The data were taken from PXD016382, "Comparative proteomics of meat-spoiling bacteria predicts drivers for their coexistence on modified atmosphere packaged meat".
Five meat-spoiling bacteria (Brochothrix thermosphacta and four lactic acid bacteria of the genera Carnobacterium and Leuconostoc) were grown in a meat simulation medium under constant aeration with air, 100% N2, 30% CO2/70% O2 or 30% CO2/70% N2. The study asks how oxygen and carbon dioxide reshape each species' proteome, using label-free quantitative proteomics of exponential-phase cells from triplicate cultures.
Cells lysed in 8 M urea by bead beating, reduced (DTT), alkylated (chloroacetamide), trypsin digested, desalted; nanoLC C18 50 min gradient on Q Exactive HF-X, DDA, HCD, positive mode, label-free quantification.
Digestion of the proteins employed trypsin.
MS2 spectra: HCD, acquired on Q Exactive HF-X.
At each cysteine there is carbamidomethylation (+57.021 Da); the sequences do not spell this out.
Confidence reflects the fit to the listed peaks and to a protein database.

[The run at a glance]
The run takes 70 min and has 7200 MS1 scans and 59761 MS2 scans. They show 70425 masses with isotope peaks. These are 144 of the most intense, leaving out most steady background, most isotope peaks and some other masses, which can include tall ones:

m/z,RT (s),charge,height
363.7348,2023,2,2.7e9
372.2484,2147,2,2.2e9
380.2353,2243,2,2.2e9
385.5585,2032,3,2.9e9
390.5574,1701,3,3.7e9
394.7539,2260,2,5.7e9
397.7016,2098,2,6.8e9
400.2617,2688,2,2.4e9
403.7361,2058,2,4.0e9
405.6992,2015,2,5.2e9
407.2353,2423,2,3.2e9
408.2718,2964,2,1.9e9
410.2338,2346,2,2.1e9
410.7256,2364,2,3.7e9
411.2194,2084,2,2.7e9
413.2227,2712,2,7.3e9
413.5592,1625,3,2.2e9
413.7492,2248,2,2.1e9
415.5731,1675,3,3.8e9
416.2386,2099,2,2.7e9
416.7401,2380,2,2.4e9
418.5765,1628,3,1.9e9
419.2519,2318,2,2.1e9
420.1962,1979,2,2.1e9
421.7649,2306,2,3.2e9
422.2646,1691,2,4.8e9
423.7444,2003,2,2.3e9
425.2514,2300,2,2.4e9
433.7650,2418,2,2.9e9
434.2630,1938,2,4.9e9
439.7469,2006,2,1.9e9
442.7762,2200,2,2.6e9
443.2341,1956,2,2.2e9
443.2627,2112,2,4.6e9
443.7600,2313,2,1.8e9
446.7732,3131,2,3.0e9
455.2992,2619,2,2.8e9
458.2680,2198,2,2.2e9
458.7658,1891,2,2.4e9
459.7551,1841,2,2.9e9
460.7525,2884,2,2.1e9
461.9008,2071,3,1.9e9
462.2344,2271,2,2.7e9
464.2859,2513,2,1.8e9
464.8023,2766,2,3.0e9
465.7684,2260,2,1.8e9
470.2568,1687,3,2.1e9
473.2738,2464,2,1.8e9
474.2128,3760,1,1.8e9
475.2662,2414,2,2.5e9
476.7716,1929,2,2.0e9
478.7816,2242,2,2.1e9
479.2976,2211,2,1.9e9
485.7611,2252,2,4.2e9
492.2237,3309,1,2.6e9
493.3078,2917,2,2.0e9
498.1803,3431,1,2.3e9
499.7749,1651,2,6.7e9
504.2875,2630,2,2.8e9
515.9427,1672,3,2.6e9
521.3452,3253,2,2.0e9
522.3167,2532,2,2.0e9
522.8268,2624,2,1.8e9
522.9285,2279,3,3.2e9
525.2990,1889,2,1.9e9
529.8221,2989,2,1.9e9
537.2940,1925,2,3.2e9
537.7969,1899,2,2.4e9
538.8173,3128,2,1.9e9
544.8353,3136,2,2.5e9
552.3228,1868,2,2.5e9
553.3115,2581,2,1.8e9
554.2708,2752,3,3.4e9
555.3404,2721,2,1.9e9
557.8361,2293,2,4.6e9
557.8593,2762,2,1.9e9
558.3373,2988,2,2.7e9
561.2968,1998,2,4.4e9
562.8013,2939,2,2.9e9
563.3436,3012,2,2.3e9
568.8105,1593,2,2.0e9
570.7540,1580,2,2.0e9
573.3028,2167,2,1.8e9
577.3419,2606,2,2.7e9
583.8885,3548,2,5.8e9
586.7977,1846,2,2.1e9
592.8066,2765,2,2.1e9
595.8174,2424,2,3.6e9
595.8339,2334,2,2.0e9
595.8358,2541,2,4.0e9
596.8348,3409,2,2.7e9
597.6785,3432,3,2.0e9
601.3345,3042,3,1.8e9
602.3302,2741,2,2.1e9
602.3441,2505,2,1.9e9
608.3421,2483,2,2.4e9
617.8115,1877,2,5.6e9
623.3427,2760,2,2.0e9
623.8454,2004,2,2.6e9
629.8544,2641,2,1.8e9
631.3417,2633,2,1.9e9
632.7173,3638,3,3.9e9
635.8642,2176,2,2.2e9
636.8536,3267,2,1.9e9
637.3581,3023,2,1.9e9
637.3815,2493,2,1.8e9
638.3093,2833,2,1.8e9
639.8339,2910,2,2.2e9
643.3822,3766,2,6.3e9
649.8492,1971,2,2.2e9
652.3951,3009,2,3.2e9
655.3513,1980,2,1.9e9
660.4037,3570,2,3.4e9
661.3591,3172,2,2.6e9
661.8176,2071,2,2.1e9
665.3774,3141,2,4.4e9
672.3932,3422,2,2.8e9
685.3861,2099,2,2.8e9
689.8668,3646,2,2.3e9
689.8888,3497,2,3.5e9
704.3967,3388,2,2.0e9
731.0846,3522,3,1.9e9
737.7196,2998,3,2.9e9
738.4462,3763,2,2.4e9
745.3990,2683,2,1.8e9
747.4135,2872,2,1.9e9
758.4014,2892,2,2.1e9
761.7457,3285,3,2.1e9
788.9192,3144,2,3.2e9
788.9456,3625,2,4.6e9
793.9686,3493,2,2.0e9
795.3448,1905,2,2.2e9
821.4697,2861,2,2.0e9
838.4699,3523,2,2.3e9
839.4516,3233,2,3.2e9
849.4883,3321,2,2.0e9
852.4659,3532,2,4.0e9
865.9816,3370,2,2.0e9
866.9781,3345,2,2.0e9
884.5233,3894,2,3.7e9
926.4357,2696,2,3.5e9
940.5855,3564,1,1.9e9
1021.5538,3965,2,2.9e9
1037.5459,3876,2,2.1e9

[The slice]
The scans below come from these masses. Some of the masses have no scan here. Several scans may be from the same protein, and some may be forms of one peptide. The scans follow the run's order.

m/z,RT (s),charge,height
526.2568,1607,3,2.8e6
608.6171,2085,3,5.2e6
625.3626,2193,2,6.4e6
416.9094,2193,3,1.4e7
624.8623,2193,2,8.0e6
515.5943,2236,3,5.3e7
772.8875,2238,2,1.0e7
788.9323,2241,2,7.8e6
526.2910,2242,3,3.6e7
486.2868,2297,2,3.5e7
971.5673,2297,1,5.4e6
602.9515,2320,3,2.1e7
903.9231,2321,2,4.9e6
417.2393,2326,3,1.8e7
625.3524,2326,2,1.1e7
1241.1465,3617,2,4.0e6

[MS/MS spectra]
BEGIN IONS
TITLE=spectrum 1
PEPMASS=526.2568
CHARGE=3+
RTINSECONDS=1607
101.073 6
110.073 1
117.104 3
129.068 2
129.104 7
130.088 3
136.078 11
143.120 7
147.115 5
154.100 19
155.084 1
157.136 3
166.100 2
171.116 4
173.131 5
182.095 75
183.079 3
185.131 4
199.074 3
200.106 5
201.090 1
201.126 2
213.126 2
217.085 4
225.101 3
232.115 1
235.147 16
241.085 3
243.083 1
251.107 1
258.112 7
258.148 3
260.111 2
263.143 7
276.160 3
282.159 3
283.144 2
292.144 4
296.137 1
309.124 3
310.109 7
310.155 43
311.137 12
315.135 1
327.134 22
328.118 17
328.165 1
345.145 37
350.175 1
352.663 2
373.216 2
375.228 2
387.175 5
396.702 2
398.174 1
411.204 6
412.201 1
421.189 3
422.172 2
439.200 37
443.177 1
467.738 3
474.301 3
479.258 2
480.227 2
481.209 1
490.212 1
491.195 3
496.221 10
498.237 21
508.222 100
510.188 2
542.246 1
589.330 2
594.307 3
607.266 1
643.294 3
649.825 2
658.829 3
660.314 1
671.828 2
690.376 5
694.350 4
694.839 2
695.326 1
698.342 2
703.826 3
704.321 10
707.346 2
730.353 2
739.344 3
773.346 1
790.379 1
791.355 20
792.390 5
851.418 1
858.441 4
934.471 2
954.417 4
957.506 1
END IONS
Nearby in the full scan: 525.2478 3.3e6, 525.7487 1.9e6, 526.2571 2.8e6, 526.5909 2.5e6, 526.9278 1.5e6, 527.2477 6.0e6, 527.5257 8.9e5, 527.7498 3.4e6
Rank 1: VASHM[+15.9949]TPM[+15.9949]TDVVEK
Probability correct: 0.90
Source protein: Putative D-methionine-binding lipoprotein MetQ (BTBSAS_10049, A0A1D2LW49)
Ions assigned: 110.07 imm H | 129.10 y(1)-H2O | 130.09 y(1)-NH3 | 143.12 a(2) | 147.12 y(1) | 171.12 b(2) | 258.15 b(3) | 276.16 y(2) | 375.23 y(3) | 467.74 y(8)^2 | 474.30 y(4) | 542.25 b(5) | 589.33 y(5) | 643.29 b(6) | 660.31 y(11)^2 | 671.83 y(12)-CH4SO^2 | 690.38 y(6) | 695.33 y(12)-NH3^2 | 703.83 y(12)^2 | 707.35 y(13)-CH4SO^2 | 730.35 y(13)-H2O^2 | 739.34 y(13)^2 | 934.47 y(8)
Likely co-fragmented peptide: VYSPTDEDK, charge 2, m/z 527.25; its peaks: 263.14 b(2) | 350.18 b(3) | 607.27 y(5) | 704.32 y(6) | 791.36 y(7) | 954.42 y(8)

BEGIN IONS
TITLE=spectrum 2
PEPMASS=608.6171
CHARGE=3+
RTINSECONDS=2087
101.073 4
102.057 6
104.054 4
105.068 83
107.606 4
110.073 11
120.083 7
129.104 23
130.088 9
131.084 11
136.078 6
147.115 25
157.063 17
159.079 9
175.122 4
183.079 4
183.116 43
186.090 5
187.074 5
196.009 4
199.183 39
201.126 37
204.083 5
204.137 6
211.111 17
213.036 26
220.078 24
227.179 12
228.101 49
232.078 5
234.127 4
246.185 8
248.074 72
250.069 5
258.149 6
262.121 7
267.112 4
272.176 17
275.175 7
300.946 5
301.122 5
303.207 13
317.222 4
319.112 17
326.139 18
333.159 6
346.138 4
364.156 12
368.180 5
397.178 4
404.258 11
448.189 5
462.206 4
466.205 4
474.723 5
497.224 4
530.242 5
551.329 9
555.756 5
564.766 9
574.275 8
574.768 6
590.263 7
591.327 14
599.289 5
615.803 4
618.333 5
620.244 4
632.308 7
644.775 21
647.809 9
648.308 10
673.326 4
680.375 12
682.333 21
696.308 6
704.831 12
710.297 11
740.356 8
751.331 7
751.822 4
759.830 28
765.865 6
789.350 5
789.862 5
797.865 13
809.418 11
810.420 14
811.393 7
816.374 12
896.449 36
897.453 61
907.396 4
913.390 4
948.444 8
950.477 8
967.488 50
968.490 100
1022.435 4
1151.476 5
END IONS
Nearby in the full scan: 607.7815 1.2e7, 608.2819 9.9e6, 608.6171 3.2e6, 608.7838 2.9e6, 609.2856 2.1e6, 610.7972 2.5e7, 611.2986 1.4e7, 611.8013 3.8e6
Rank 1: EVDANFAQHEPYM[+15.9949]QK at M+1
Probability correct: 0.98
Source protein: Putative D-methionine-binding lipoprotein MetQ (BTBSAS_10049, A0A1D2LW49)
Ions assigned: 101.07 imm Q | 102.06 a(1) | 104.05 imm M | 110.07 imm H | 120.08 imm F | 129.10 y(1)-H2O | 130.09 y(1)-NH3 | 136.08 imm Y | 147.12 y(1) | 201.13 a(2) | 211.11 b(2)-H2O | 258.15 y(2)-NH3 | 275.18 y(2) | 326.14 b(3)-H2O | 333.16 y(5)-NH3^2 | 397.18 b(4)-H2O | 466.21 y(7)-NH3^2 | 474.72 y(7)^2 | 530.24 y(8)-NH3^2 | 574.28 y(9)^2 | 618.33 y(5)-CH4SO | 647.81 y(10)^2 | 648.31 y(10)^2 13C | 682.33 y(5) | 704.83 y(11)^2 | 740.36 y(12)^2 | 765.87 y(13)-CH4SO^2 | 789.35 y(13)-NH3^2 | 797.87 y(13)^2 | 948.44 y(7)

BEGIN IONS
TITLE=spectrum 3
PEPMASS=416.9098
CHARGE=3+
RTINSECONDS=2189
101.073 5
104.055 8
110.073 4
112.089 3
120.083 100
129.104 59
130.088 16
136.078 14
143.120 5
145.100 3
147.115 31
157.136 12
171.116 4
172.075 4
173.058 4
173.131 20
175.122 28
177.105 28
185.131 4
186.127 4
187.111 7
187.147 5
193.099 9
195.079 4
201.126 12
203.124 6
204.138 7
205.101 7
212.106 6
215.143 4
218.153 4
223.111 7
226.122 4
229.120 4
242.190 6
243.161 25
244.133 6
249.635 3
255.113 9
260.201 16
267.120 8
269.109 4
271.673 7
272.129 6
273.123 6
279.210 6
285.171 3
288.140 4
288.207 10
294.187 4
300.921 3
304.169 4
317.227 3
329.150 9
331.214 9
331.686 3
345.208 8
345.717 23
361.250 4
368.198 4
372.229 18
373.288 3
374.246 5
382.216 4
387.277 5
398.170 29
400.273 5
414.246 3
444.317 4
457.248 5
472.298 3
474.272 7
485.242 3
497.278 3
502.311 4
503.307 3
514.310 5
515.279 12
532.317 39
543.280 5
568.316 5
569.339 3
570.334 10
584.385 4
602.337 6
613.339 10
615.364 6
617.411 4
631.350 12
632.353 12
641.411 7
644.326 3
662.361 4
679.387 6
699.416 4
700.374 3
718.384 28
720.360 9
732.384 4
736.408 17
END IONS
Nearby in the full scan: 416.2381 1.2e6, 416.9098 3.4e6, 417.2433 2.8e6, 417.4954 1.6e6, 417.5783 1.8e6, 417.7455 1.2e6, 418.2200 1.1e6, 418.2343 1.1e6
Rank 1: LKDGVGFNGTIK
Probability correct: 0.99
Source protein: Putative D-methionine-binding lipoprotein MetQ (BTBSAS_10049, A0A1D2LW49)
Ions assigned: 120.08 imm F | 129.10 y(1)-H2O | 130.09 y(1)-NH3 | 147.12 y(1) | 201.13 y(4)-NH3^2 | 242.19 b(2) | 255.11 internal NGT-H2O | 260.20 y(2) | 272.13 internal DGV | 273.12 internal NGT | 304.17 internal VGF | 329.15 internal DGVG | 331.69 y(6)-NH3^2 | 361.25 y(3) | 414.25 b(4) | 514.31 y(5)-H2O | 532.32 y(5) | 568.32 y(11)^2 | 570.33 b(6) | 662.36 y(6)-NH3 | 679.39 y(6) | 700.37 b(7)-NH3 | 736.41 y(7)

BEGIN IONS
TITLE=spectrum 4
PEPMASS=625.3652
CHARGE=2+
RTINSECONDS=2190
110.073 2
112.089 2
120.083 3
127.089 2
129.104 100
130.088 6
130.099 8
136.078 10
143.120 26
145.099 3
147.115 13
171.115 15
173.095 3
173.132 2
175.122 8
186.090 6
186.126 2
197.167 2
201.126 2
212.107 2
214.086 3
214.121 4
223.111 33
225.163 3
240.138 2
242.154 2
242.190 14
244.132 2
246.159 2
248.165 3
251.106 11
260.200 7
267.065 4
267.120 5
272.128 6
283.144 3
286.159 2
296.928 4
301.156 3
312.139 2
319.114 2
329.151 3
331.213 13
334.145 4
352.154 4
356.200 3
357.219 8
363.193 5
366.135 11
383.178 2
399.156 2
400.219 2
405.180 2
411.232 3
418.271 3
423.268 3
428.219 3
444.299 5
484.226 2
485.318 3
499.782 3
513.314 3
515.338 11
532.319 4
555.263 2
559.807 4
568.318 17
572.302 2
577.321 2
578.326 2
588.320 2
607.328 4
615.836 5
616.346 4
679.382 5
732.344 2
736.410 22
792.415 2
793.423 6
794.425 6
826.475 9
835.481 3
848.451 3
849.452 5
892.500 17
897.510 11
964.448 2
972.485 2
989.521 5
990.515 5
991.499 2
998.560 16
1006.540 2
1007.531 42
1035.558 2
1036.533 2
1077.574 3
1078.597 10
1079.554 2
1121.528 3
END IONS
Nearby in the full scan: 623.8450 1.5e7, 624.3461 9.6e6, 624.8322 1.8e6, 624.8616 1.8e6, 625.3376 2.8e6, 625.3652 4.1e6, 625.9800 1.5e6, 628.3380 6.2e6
Rank 1: LKDGVGFNGTIK at M+1
Probability correct: 0.99
Source protein: Putative D-methionine-binding lipoprotein MetQ (BTBSAS_10049, A0A1D2LW49)
Ions assigned: 120.08 imm F | 129.10 y(1)-H2O | 130.09 y(1)-NH3 | 147.12 y(1) | 214.12 internal GVG | 225.16 b(2)-NH3 | 242.19 b(2) | 260.20 y(2) | 272.13 internal DGV | 301.16 internal KDG | 329.15 internal DGVG | 357.22 b(3) | 418.27 y(4) | 485.32 a(5) | 513.31 b(5) | 532.32 y(5) | 559.81 y(11)-NH3^2 | 568.32 y(11)^2 | 616.35 p-NH3^2 | 679.38 y(6) | 736.41 y(7) | 835.48 y(8) | 892.50 y(9) | 972.49 b(10)-NH3 | 989.52 b(10) | 990.52 y(10)-NH3 | 1007.53 y(10)

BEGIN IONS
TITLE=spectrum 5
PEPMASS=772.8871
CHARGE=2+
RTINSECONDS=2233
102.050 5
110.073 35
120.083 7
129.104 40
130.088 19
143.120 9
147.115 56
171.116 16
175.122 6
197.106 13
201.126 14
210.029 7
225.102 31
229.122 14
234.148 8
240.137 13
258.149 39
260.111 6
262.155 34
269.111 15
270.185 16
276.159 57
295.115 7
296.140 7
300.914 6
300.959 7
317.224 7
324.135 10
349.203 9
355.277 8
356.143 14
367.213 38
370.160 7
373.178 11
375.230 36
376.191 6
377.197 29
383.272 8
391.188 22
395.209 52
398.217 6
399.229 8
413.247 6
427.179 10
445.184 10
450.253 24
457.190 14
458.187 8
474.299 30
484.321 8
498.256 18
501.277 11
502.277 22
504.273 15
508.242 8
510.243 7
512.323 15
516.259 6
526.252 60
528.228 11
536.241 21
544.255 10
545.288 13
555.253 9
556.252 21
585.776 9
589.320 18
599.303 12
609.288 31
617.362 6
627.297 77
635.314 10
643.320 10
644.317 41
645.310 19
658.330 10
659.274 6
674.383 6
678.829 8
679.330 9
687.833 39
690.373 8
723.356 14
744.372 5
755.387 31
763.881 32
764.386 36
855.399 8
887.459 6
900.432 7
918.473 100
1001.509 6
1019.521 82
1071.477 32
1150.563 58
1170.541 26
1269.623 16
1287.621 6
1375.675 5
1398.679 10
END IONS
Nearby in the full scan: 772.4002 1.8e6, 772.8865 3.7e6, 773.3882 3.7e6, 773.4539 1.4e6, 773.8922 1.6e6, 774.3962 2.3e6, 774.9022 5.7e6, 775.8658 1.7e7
Relative to scan 1, the neutral mass is about 31.99 Da lighter. The peaks in common include that scan's b(2), b(3), y(1), y(2), y(3), y(4) and y(6). Moved by the same mass, divided by the ion's charge: that scan's y(11)^2 to 644.32, y(12)^2 to 687.83, y(13)^2 to 723.36.
Rank 1: VASHMTPMTDVVEK
Probability correct: 0.99
Source protein: Putative D-methionine-binding lipoprotein MetQ (BTBSAS_10049, A0A1D2LW49)
Ions assigned: 110.07 imm H | 129.10 y(1)-H2O | 130.09 y(1)-NH3 | 143.12 a(2) | 147.12 y(1) | 171.12 b(2) | 197.11 internal SH-CO | 201.13 internal VE-CO | 225.10 internal SH | 229.12 internal VE | 240.14 b(3)-H2O | 258.15 b(3) | 269.11 internal HM | 276.16 y(2) | 296.14 internal ASH | 356.14 internal SHM | 367.21 a(4) | 370.16 internal HMT | 375.23 y(3) | 377.20 b(4)-H2O | 395.21 b(4) | 427.18 internal ASHM | 445.18 internal PMTD | 457.19 internal SHMT | 474.30 y(4) | 498.26 a(5) | 508.24 b(5)-H2O | 526.25 b(5) | 536.24 b(10)^2 | 544.26 internal PMTDV | 585.78 b(11)^2 | 599.30 a(6) | 609.29 b(6)-H2O | 627.30 b(6) | 635.31 b(12)^2 | 643.32 internal PMTDVV | 644.32 y(11)^2 | 678.83 y(12)-H2O^2 | 679.33 y(12)-H2O^2 13C | 687.83 y(12)^2 | 690.37 y(6) | 723.36 y(13)^2 | 763.88 p-H2O^2 | 764.39 p-H2O^2 13C | 855.40 b(8) | 918.47 y(8) | 1001.51 y(9)-H2O | 1019.52 y(9) | 1071.48 b(10) | 1150.56 y(10) | 1170.54 b(11) | 1269.62 b(12) | 1287.62 y(11)

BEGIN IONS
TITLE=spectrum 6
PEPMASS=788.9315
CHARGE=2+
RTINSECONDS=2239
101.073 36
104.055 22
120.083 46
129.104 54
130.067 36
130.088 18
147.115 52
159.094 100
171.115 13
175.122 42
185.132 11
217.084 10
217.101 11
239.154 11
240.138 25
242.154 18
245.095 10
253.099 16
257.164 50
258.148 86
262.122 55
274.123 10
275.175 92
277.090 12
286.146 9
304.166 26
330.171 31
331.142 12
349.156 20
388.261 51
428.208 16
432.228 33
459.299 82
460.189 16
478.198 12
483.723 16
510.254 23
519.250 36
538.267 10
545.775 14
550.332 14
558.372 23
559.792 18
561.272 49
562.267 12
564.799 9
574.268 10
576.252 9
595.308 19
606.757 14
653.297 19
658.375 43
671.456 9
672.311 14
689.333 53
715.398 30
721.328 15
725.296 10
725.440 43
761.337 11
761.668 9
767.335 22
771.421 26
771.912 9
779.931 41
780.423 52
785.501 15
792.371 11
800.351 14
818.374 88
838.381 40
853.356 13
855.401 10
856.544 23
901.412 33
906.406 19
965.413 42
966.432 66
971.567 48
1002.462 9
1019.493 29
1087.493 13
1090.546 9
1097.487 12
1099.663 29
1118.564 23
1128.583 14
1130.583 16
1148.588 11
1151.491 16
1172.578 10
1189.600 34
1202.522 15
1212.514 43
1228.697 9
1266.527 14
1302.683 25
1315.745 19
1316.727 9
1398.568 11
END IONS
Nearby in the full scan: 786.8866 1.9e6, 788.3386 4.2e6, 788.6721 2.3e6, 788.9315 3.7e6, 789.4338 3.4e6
Rank 1: FNSEKDANLVAIQK
Probability correct: 0.99
Source protein: Putative D-methionine-binding lipoprotein MetQ (BTBSAS_10049, A0A1D2LW49)
Ions assigned: 101.07 imm Q | 120.08 imm F | 129.10 y(1)-H2O | 130.09 y(1)-NH3 | 147.12 y(1) | 245.10 b(2)-NH3 | 257.16 y(2)-H2O | 258.15 y(2)-NH3 | 262.12 b(2) | 275.18 y(2) | 331.14 b(3)-H2O | 349.16 b(3) | 388.26 y(3) | 459.30 y(4) | 460.19 b(4)-H2O | 478.20 b(4) | 510.25 b(9)^2 | 550.33 y(10)^2 | 558.37 y(5) | 559.79 b(10)^2 | 595.31 b(11)^2 | 658.38 y(12)^2 | 671.46 y(6) | 715.40 y(13)^2 | 721.33 b(6) | 779.93 p-H2O^2 | 780.42 p-NH3^2 | 785.50 y(7) | 792.37 b(7) | 856.54 y(8) | 906.41 b(8) | 971.57 y(9) | 1002.46 b(9)-NH3 | 1019.49 b(9) | 1099.66 y(10) | 1118.56 b(10) | 1172.58 b(11)-NH3 | 1189.60 b(11) | 1228.70 y(11) | 1302.68 b(12) | 1315.75 y(12)
Likely co-fragmented peptide: IGETHDGGAQMDWM[+15.9949]EQEQER, charge 3, m/z 788.34; its peaks: 171.12 b(2) | 175.12 y(1) | 304.17 y(2) | 432.23 y(3) | 538.27 b(5) | 561.27 y(4) | 653.30 b(6) | 689.33 y(5) | 818.37 y(6) | 838.38 b(9) | 965.41 y(7) | 1097.49 b(11) | 1151.49 y(8) | 1212.51 b(12) | 1266.53 y(9)

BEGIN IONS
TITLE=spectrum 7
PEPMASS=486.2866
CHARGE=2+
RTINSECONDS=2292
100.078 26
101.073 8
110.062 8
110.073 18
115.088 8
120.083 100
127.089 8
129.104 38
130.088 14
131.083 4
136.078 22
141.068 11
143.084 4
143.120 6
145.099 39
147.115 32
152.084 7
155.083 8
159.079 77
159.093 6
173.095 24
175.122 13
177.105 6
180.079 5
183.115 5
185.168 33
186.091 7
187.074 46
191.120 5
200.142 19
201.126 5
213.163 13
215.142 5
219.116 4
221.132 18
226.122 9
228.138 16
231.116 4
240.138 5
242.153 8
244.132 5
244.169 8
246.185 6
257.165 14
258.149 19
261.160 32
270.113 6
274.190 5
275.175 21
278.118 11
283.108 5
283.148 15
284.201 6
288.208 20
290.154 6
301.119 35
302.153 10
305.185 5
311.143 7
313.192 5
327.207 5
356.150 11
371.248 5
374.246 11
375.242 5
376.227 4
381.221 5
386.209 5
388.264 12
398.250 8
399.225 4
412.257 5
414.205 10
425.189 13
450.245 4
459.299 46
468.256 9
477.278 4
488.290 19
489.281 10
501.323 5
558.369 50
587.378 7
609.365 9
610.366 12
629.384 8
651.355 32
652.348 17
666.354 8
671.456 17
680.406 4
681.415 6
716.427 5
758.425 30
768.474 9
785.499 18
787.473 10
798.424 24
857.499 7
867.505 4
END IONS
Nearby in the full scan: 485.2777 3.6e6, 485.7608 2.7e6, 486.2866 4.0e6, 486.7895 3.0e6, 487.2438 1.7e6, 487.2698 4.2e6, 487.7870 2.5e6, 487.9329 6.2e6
Relative to scan 6, the neutral mass is about 605.29 Da lighter. Shared peaks include scan 6's y(1), y(2), y(3), y(4), y(5), y(6) and y(7). Moved by the same mass: that scan's b(8) to 301.12 (b(3) here), b(9) to 414.21 (b(4) here).
Rank 1: DANLVAIQK
Probability correct: 0.99
Source protein: Putative D-methionine-binding lipoprotein MetQ (BTBSAS_10049, A0A1D2LW49)
Ions assigned: 101.07 imm Q | 129.10 y(1)-H2O | 130.09 y(1)-NH3 | 147.12 y(1) | 159.08 a(2) | 187.07 b(2) | 257.17 y(2)-H2O | 258.15 y(2)-NH3 | 275.18 y(2) | 283.11 b(3)-H2O | 284.20 internal LVA | 301.12 b(3) | 313.19 internal AIQ | 327.21 internal NLV | 386.21 a(4) | 388.26 y(3) | 414.21 b(4) | 459.30 y(4) | 477.28 p-H2O^2 | 558.37 y(5) | 671.46 y(6) | 768.47 y(7)-NH3 | 785.50 y(7)
Likely co-fragmented peptide: ATFYNINK, charge 2, m/z 485.76; its peaks: 173.10 b(2) | 261.16 y(2) | 374.25 y(3) | 488.29 y(4) | 651.36 y(5) | 798.42 y(6)

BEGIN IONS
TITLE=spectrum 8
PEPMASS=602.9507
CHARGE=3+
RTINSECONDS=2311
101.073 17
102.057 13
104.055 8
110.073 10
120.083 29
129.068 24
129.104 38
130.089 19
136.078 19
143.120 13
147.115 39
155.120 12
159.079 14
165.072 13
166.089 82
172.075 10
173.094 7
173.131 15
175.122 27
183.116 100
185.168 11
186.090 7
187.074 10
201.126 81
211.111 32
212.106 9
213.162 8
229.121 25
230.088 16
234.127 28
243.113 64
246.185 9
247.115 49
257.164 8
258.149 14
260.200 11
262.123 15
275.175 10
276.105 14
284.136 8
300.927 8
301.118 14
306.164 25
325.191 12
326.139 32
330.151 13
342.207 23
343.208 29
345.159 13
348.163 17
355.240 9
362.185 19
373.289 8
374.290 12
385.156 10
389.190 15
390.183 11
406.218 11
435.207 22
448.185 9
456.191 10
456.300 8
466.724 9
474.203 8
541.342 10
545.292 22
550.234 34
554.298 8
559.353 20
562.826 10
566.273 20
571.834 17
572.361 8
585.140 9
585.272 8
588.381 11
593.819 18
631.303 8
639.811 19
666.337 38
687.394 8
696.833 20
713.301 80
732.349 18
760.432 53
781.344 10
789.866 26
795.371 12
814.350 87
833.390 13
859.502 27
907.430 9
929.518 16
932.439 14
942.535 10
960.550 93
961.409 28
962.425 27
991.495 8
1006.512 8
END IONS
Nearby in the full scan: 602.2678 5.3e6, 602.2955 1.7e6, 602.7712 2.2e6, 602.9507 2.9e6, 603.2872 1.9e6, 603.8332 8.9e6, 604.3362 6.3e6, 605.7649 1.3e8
Rank 1: EVDANFAQHEPYMQK
Probability correct: 0.99
Source protein: Putative D-methionine-binding lipoprotein MetQ (BTBSAS_10049, A0A1D2LW49)
Ions assigned: 101.07 imm Q | 102.06 a(1) | 104.06 imm M | 110.07 imm H | 120.08 imm F | 129.10 y(1)-H2O | 130.09 y(1)-NH3 | 136.08 imm Y | 147.12 y(1) | 201.13 a(2) | 211.11 b(2)-H2O | 229.12 b(2) | 257.16 y(2)-H2O | 258.15 y(2)-NH3 | 275.18 y(2) | 301.12 internal DAN | 326.14 b(3)-H2O | 389.19 y(3)-NH3 | 406.22 y(3) | 466.72 y(7)^2 | 566.27 y(9)^2 | 631.30 y(10)-NH3^2 | 639.81 y(10)^2 | 666.34 y(5) | 696.83 y(11)^2 | 732.35 y(12)^2 | 781.34 y(13)-NH3^2 | 789.87 y(13)^2 | 932.44 y(7)
Likely co-fragmented peptide: AGNFTYDEMR, charge 2, m/z 602.27; its peaks: 129.07 b(2) | 175.12 y(1) | 243.11 b(3) | 306.16 y(2) | 390.18 b(4) | 435.21 y(3) | 550.23 y(4) | 713.30 y(5) | 814.35 y(6)

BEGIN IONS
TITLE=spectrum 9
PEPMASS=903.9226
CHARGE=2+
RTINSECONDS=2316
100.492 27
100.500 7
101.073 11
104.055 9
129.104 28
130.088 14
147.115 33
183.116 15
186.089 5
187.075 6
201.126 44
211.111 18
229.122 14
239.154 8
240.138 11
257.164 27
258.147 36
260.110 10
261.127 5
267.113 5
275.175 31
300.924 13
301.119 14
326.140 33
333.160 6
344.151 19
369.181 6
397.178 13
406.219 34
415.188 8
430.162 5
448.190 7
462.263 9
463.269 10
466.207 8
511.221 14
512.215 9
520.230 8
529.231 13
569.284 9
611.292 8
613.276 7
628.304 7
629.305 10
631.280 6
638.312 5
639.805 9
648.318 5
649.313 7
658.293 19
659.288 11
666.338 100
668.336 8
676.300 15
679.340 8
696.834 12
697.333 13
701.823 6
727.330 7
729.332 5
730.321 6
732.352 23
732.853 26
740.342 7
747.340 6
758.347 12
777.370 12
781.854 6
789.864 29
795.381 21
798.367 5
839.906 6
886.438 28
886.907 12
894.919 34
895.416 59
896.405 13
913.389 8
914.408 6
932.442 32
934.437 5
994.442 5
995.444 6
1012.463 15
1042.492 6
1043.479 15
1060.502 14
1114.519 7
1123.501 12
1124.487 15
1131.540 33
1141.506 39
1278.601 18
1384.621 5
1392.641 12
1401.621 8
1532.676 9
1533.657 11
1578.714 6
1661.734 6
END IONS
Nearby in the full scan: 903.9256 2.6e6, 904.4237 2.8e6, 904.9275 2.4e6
The same neutral mass as scan 8, in a different charge state and at about the same time. Recurring here: scan 8's y(2), y(3), y(5), y(7), y(10)^2, y(11)^2, y(12)^2 and y(13)^2.
Rank 1: EVDANFAQHEPYMQK
Probability correct: 0.99
Source protein: Putative D-methionine-binding lipoprotein MetQ (BTBSAS_10049, A0A1D2LW49)
Ions assigned: 101.07 imm Q | 104.06 imm M | 129.10 y(1)-H2O | 130.09 y(1)-NH3 | 147.12 y(1) | 186.09 internal AN | 187.08 internal DA | 201.13 a(2) | 211.11 b(2)-H2O | 229.12 b(2) | 257.16 y(2)-H2O | 258.15 y(2)-NH3 | 260.11 internal MQ | 261.13 internal PY | 267.11 internal HE | 275.18 y(2) | 301.12 internal DAN | 326.14 b(3)-H2O | 333.16 internal ANF | 344.15 b(3) | 397.18 b(4)-H2O | 406.22 y(3) | 415.19 b(4) | 448.19 internal DANF | 466.21 internal AQHE | 511.22 b(5)-H2O | 520.23 internal PYMQ | 529.23 b(5) | 569.28 y(4) | 639.81 y(10)^2 | 649.31 y(5)-NH3 | 658.29 b(6)-H2O | 666.34 y(5) | 676.30 b(6) | 696.83 y(11)^2 | 697.33 y(11)^2 13C | 729.33 b(7)-H2O | 730.32 b(7)-NH3 | 732.35 y(12)^2 | 732.85 y(12)^2 13C | 747.34 b(7) | 777.37 y(6)-H2O | 789.86 y(13)^2 | 795.38 y(6) | 894.92 p-H2O^2 | 895.42 p-NH3^2 | 932.44 y(7) | 994.44 b(9)-H2O | 995.44 b(9)-NH3 | 1012.46 b(9) | 1042.49 y(8)-H2O | 1043.48 y(8)-NH3 | 1060.50 y(8) | 1114.52 y(9)-NH3 | 1123.50 b(10)-H2O | 1124.49 b(10)-NH3 | 1131.54 y(9) | 1141.51 b(10) | 1278.60 y(10) | 1401.62 b(12) | 1532.68 b(13) | 1578.71 y(13)

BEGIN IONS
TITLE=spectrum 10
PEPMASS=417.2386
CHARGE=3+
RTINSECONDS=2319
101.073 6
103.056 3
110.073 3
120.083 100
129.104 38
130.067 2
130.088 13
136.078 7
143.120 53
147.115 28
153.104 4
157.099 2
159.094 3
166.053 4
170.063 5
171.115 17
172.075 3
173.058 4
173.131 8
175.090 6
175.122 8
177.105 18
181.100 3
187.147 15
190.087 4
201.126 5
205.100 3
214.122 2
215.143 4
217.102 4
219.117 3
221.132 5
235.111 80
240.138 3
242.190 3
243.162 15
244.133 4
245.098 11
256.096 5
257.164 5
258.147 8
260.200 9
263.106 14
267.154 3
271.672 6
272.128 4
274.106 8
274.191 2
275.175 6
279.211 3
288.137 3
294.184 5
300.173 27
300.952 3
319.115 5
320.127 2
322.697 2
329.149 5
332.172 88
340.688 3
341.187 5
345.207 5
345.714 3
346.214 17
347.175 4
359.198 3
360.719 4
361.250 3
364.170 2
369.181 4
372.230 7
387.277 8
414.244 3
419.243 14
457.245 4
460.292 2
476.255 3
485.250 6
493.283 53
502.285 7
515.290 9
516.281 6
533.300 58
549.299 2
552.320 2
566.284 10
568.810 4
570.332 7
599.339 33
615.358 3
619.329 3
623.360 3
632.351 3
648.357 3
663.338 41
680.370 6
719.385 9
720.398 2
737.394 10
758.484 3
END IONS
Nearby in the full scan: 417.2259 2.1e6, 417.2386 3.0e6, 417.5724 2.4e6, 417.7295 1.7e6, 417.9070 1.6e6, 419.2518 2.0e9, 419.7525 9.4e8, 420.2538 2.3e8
Against scan 3, this peptide measures about 0.99 Da heavier. Recurring here: that scan's b(2), b(4), b(6), y(1), y(2) and y(3). Moved by the same mass, divided by the ion's charge: that scan's y(5) to 533.30, y(6) to 680.37, y(7) to 737.39, y(11)^2 to 568.81.
Rank 1: LKDGVGFN[+0.9840]GTIK
Probability correct: 0.95
Source protein: Putative D-methionine-binding lipoprotein MetQ (BTBSAS_10049, A0A1D2LW49)
Ions assigned: 120.08 imm F | 129.10 y(1)-H2O | 130.09 y(1)-NH3 | 147.12 y(1) | 201.13 y(4)-NH3^2 | 214.12 internal GVG | 242.19 b(2) | 256.10 internal N[+0.9840]GT-H2O | 258.15 y(5)-H2O^2 | 260.20 y(2) | 267.15 y(5)^2 | 272.13 internal DGV | 274.11 internal N[+0.9840]GT | 320.13 internal GFN[+0.9840] | 329.15 internal DGVG | 332.17 y(6)-NH3^2 | 340.69 y(6)^2 | 361.25 y(3) | 414.24 b(4) | 515.29 y(5)-H2O | 533.30 y(5) | 552.32 b(6)-H2O | 568.81 y(11)^2 | 570.33 b(6) | 663.34 y(6)-NH3 | 680.37 y(6) | 719.39 y(7)-H2O | 737.39 y(7)

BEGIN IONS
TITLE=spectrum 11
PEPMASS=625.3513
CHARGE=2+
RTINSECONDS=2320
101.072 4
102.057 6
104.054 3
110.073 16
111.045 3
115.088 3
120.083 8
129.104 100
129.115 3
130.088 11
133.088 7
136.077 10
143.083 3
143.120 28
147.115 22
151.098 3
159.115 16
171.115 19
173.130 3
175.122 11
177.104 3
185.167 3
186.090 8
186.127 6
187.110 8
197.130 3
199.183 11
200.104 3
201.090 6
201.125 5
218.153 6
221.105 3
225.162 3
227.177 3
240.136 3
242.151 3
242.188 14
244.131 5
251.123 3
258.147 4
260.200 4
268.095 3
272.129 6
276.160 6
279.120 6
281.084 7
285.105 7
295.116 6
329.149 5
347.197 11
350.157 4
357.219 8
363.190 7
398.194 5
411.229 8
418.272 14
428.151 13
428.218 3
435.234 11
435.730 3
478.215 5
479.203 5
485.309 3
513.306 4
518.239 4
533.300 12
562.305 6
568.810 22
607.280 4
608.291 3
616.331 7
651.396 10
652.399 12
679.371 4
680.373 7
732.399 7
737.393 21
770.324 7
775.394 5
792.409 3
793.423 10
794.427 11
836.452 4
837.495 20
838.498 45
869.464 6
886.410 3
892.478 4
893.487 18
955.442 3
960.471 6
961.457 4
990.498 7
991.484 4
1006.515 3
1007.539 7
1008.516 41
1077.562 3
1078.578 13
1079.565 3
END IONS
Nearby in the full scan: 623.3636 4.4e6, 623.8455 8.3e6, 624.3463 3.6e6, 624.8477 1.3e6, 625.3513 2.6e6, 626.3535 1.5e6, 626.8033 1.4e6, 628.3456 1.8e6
Same neutral mass as scan 10, at another charge and at about the same time. Recurring here: scan 10's b(2), y(1), y(2), y(5), y(6), y(7) and y(11)^2.
Rank 1: LKDGVGFN[+0.9840]GTIK
Probability correct: 0.99
Source protein: Putative D-methionine-binding lipoprotein MetQ (BTBSAS_10049, A0A1D2LW49)
Ions assigned: 120.08 imm F | 129.10 y(1)-H2O | 130.09 y(1)-NH3 | 147.12 y(1) | 225.16 b(2)-NH3 | 242.19 b(2) | 260.20 y(2) | 272.13 internal DGV | 329.15 internal DGVG | 357.22 b(3) | 418.27 y(4) | 513.31 b(5) | 533.30 y(5) | 568.81 y(11)^2 | 680.37 y(6) | 737.39 y(7) | 836.45 y(8) | 893.49 y(9) | 990.50 b(10) | 991.48 y(10)-NH3 | 1008.52 y(10)

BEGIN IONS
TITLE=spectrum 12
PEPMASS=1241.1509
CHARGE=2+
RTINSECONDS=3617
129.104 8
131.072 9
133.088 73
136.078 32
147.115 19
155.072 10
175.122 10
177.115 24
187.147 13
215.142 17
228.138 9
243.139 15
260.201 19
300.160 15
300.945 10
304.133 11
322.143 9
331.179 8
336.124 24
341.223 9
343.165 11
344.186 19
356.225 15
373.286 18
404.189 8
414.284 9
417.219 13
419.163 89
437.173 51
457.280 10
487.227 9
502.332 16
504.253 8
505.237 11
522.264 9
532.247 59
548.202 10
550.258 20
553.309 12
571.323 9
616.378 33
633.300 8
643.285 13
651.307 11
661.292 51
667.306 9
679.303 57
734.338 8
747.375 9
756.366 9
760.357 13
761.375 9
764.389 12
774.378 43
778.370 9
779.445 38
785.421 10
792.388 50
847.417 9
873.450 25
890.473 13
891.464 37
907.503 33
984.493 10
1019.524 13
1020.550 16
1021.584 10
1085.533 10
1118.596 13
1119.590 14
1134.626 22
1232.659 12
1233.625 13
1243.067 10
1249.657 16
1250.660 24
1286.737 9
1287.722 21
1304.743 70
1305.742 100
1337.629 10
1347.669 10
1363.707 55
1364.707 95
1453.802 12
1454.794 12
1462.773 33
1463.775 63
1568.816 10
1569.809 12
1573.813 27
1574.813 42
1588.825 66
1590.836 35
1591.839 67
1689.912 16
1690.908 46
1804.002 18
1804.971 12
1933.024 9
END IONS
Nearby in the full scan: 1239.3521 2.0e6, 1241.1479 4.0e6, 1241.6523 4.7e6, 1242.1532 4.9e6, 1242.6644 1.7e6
Rank 1: DGYTIELVQVNDNIQYNELLK
Probability correct: 0.99
Source protein: Putative D-methionine-binding lipoprotein MetQ (BTBSAS_10049, A0A1D2LW49)
Ions assigned: 129.10 y(1)-H2O | 136.08 imm Y | 147.12 y(1) | 260.20 y(2) | 304.13 internal GYT-H2O | 322.14 internal GYT | 336.12 b(3) | 341.22 internal LVQ | 343.17 internal DNI | 344.19 internal TIE | 356.23 internal IEL | 373.29 y(3) | 419.16 b(4)-H2O | 437.17 b(4) | 502.33 y(4) | 522.26 a(5) | 532.25 b(5)-H2O | 550.26 b(5) | 616.38 y(5) | 651.31 a(6) | 661.29 b(6)-H2O | 679.30 b(6) | 764.39 a(7) | 774.38 b(7)-H2O | 779.45 y(6) | 792.39 b(7) | 873.45 b(8)-H2O | 890.47 y(7)-NH3 | 891.46 b(8) | 907.50 y(7) | 1019.52 b(9) | 1118.60 b(10) | 1134.63 y(9) | 1249.66 y(10) | 1250.66 y(10) 13C | 1347.67 b(12) | 1363.71 y(11) | 1462.77 y(12) | 1573.81 y(13)-NH3 | 1574.81 y(13)-NH3 13C | 1590.84 y(13) | 1591.84 y(13) 13C | 1689.91 y(14)

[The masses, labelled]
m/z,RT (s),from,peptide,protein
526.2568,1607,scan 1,VASHM[+15.9949]TPM[+15.9949]TDVVEK,Putative D-methionine-binding lipoprotein MetQ (A0A1D2LW49)
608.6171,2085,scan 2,EVDANFAQHEPYM[+15.9949]QK at M+1,Putative D-methionine-binding lipoprotein MetQ (A0A1D2LW49)
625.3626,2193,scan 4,LKDGVGFNGTIK at M+1,Putative D-methionine-binding lipoprotein MetQ (A0A1D2LW49)
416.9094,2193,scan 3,LKDGVGFNGTIK,Putative D-methionine-binding lipoprotein MetQ (A0A1D2LW49)
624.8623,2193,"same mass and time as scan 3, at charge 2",LKDGVGFNGTIK,Putative D-methionine-binding lipoprotein MetQ (A0A1D2LW49)
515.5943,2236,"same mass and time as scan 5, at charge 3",VASHMTPMTDVVEK,Putative D-methionine-binding lipoprotein MetQ (A0A1D2LW49)
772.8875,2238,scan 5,VASHMTPMTDVVEK,Putative D-methionine-binding lipoprotein MetQ (A0A1D2LW49)
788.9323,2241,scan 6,FNSEKDANLVAIQK,Putative D-methionine-binding lipoprotein MetQ (A0A1D2LW49)
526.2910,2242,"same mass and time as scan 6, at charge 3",FNSEKDANLVAIQK,Putative D-methionine-binding lipoprotein MetQ (A0A1D2LW49)
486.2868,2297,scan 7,DANLVAIQK,Putative D-methionine-binding lipoprotein MetQ (A0A1D2LW49)
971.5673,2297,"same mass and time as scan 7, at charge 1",DANLVAIQK,Putative D-methionine-binding lipoprotein MetQ (A0A1D2LW49)
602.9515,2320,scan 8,EVDANFAQHEPYMQK,Putative D-methionine-binding lipoprotein MetQ (A0A1D2LW49)
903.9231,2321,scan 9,EVDANFAQHEPYMQK,Putative D-methionine-binding lipoprotein MetQ (A0A1D2LW49)
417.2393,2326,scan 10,LKDGVGFN[+0.9840]GTIK,Putative D-methionine-binding lipoprotein MetQ (A0A1D2LW49)
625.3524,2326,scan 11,LKDGVGFN[+0.9840]GTIK,Putative D-methionine-binding lipoprotein MetQ (A0A1D2LW49)
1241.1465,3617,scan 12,DGYTIELVQVNDNIQYNELLK,Putative D-methionine-binding lipoprotein MetQ (A0A1D2LW49)

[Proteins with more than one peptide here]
- Scans 1, 2, 3, 4, 5, 6, 7, 8, 9, 10, 11 and 12: 6 peptides of Putative D-methionine-binding lipoprotein MetQ (BTBSAS_10049, A0A1D2LW49). These scans cover residues 39-52, 60-80, 83-111 and 160-171 of its 274 residues.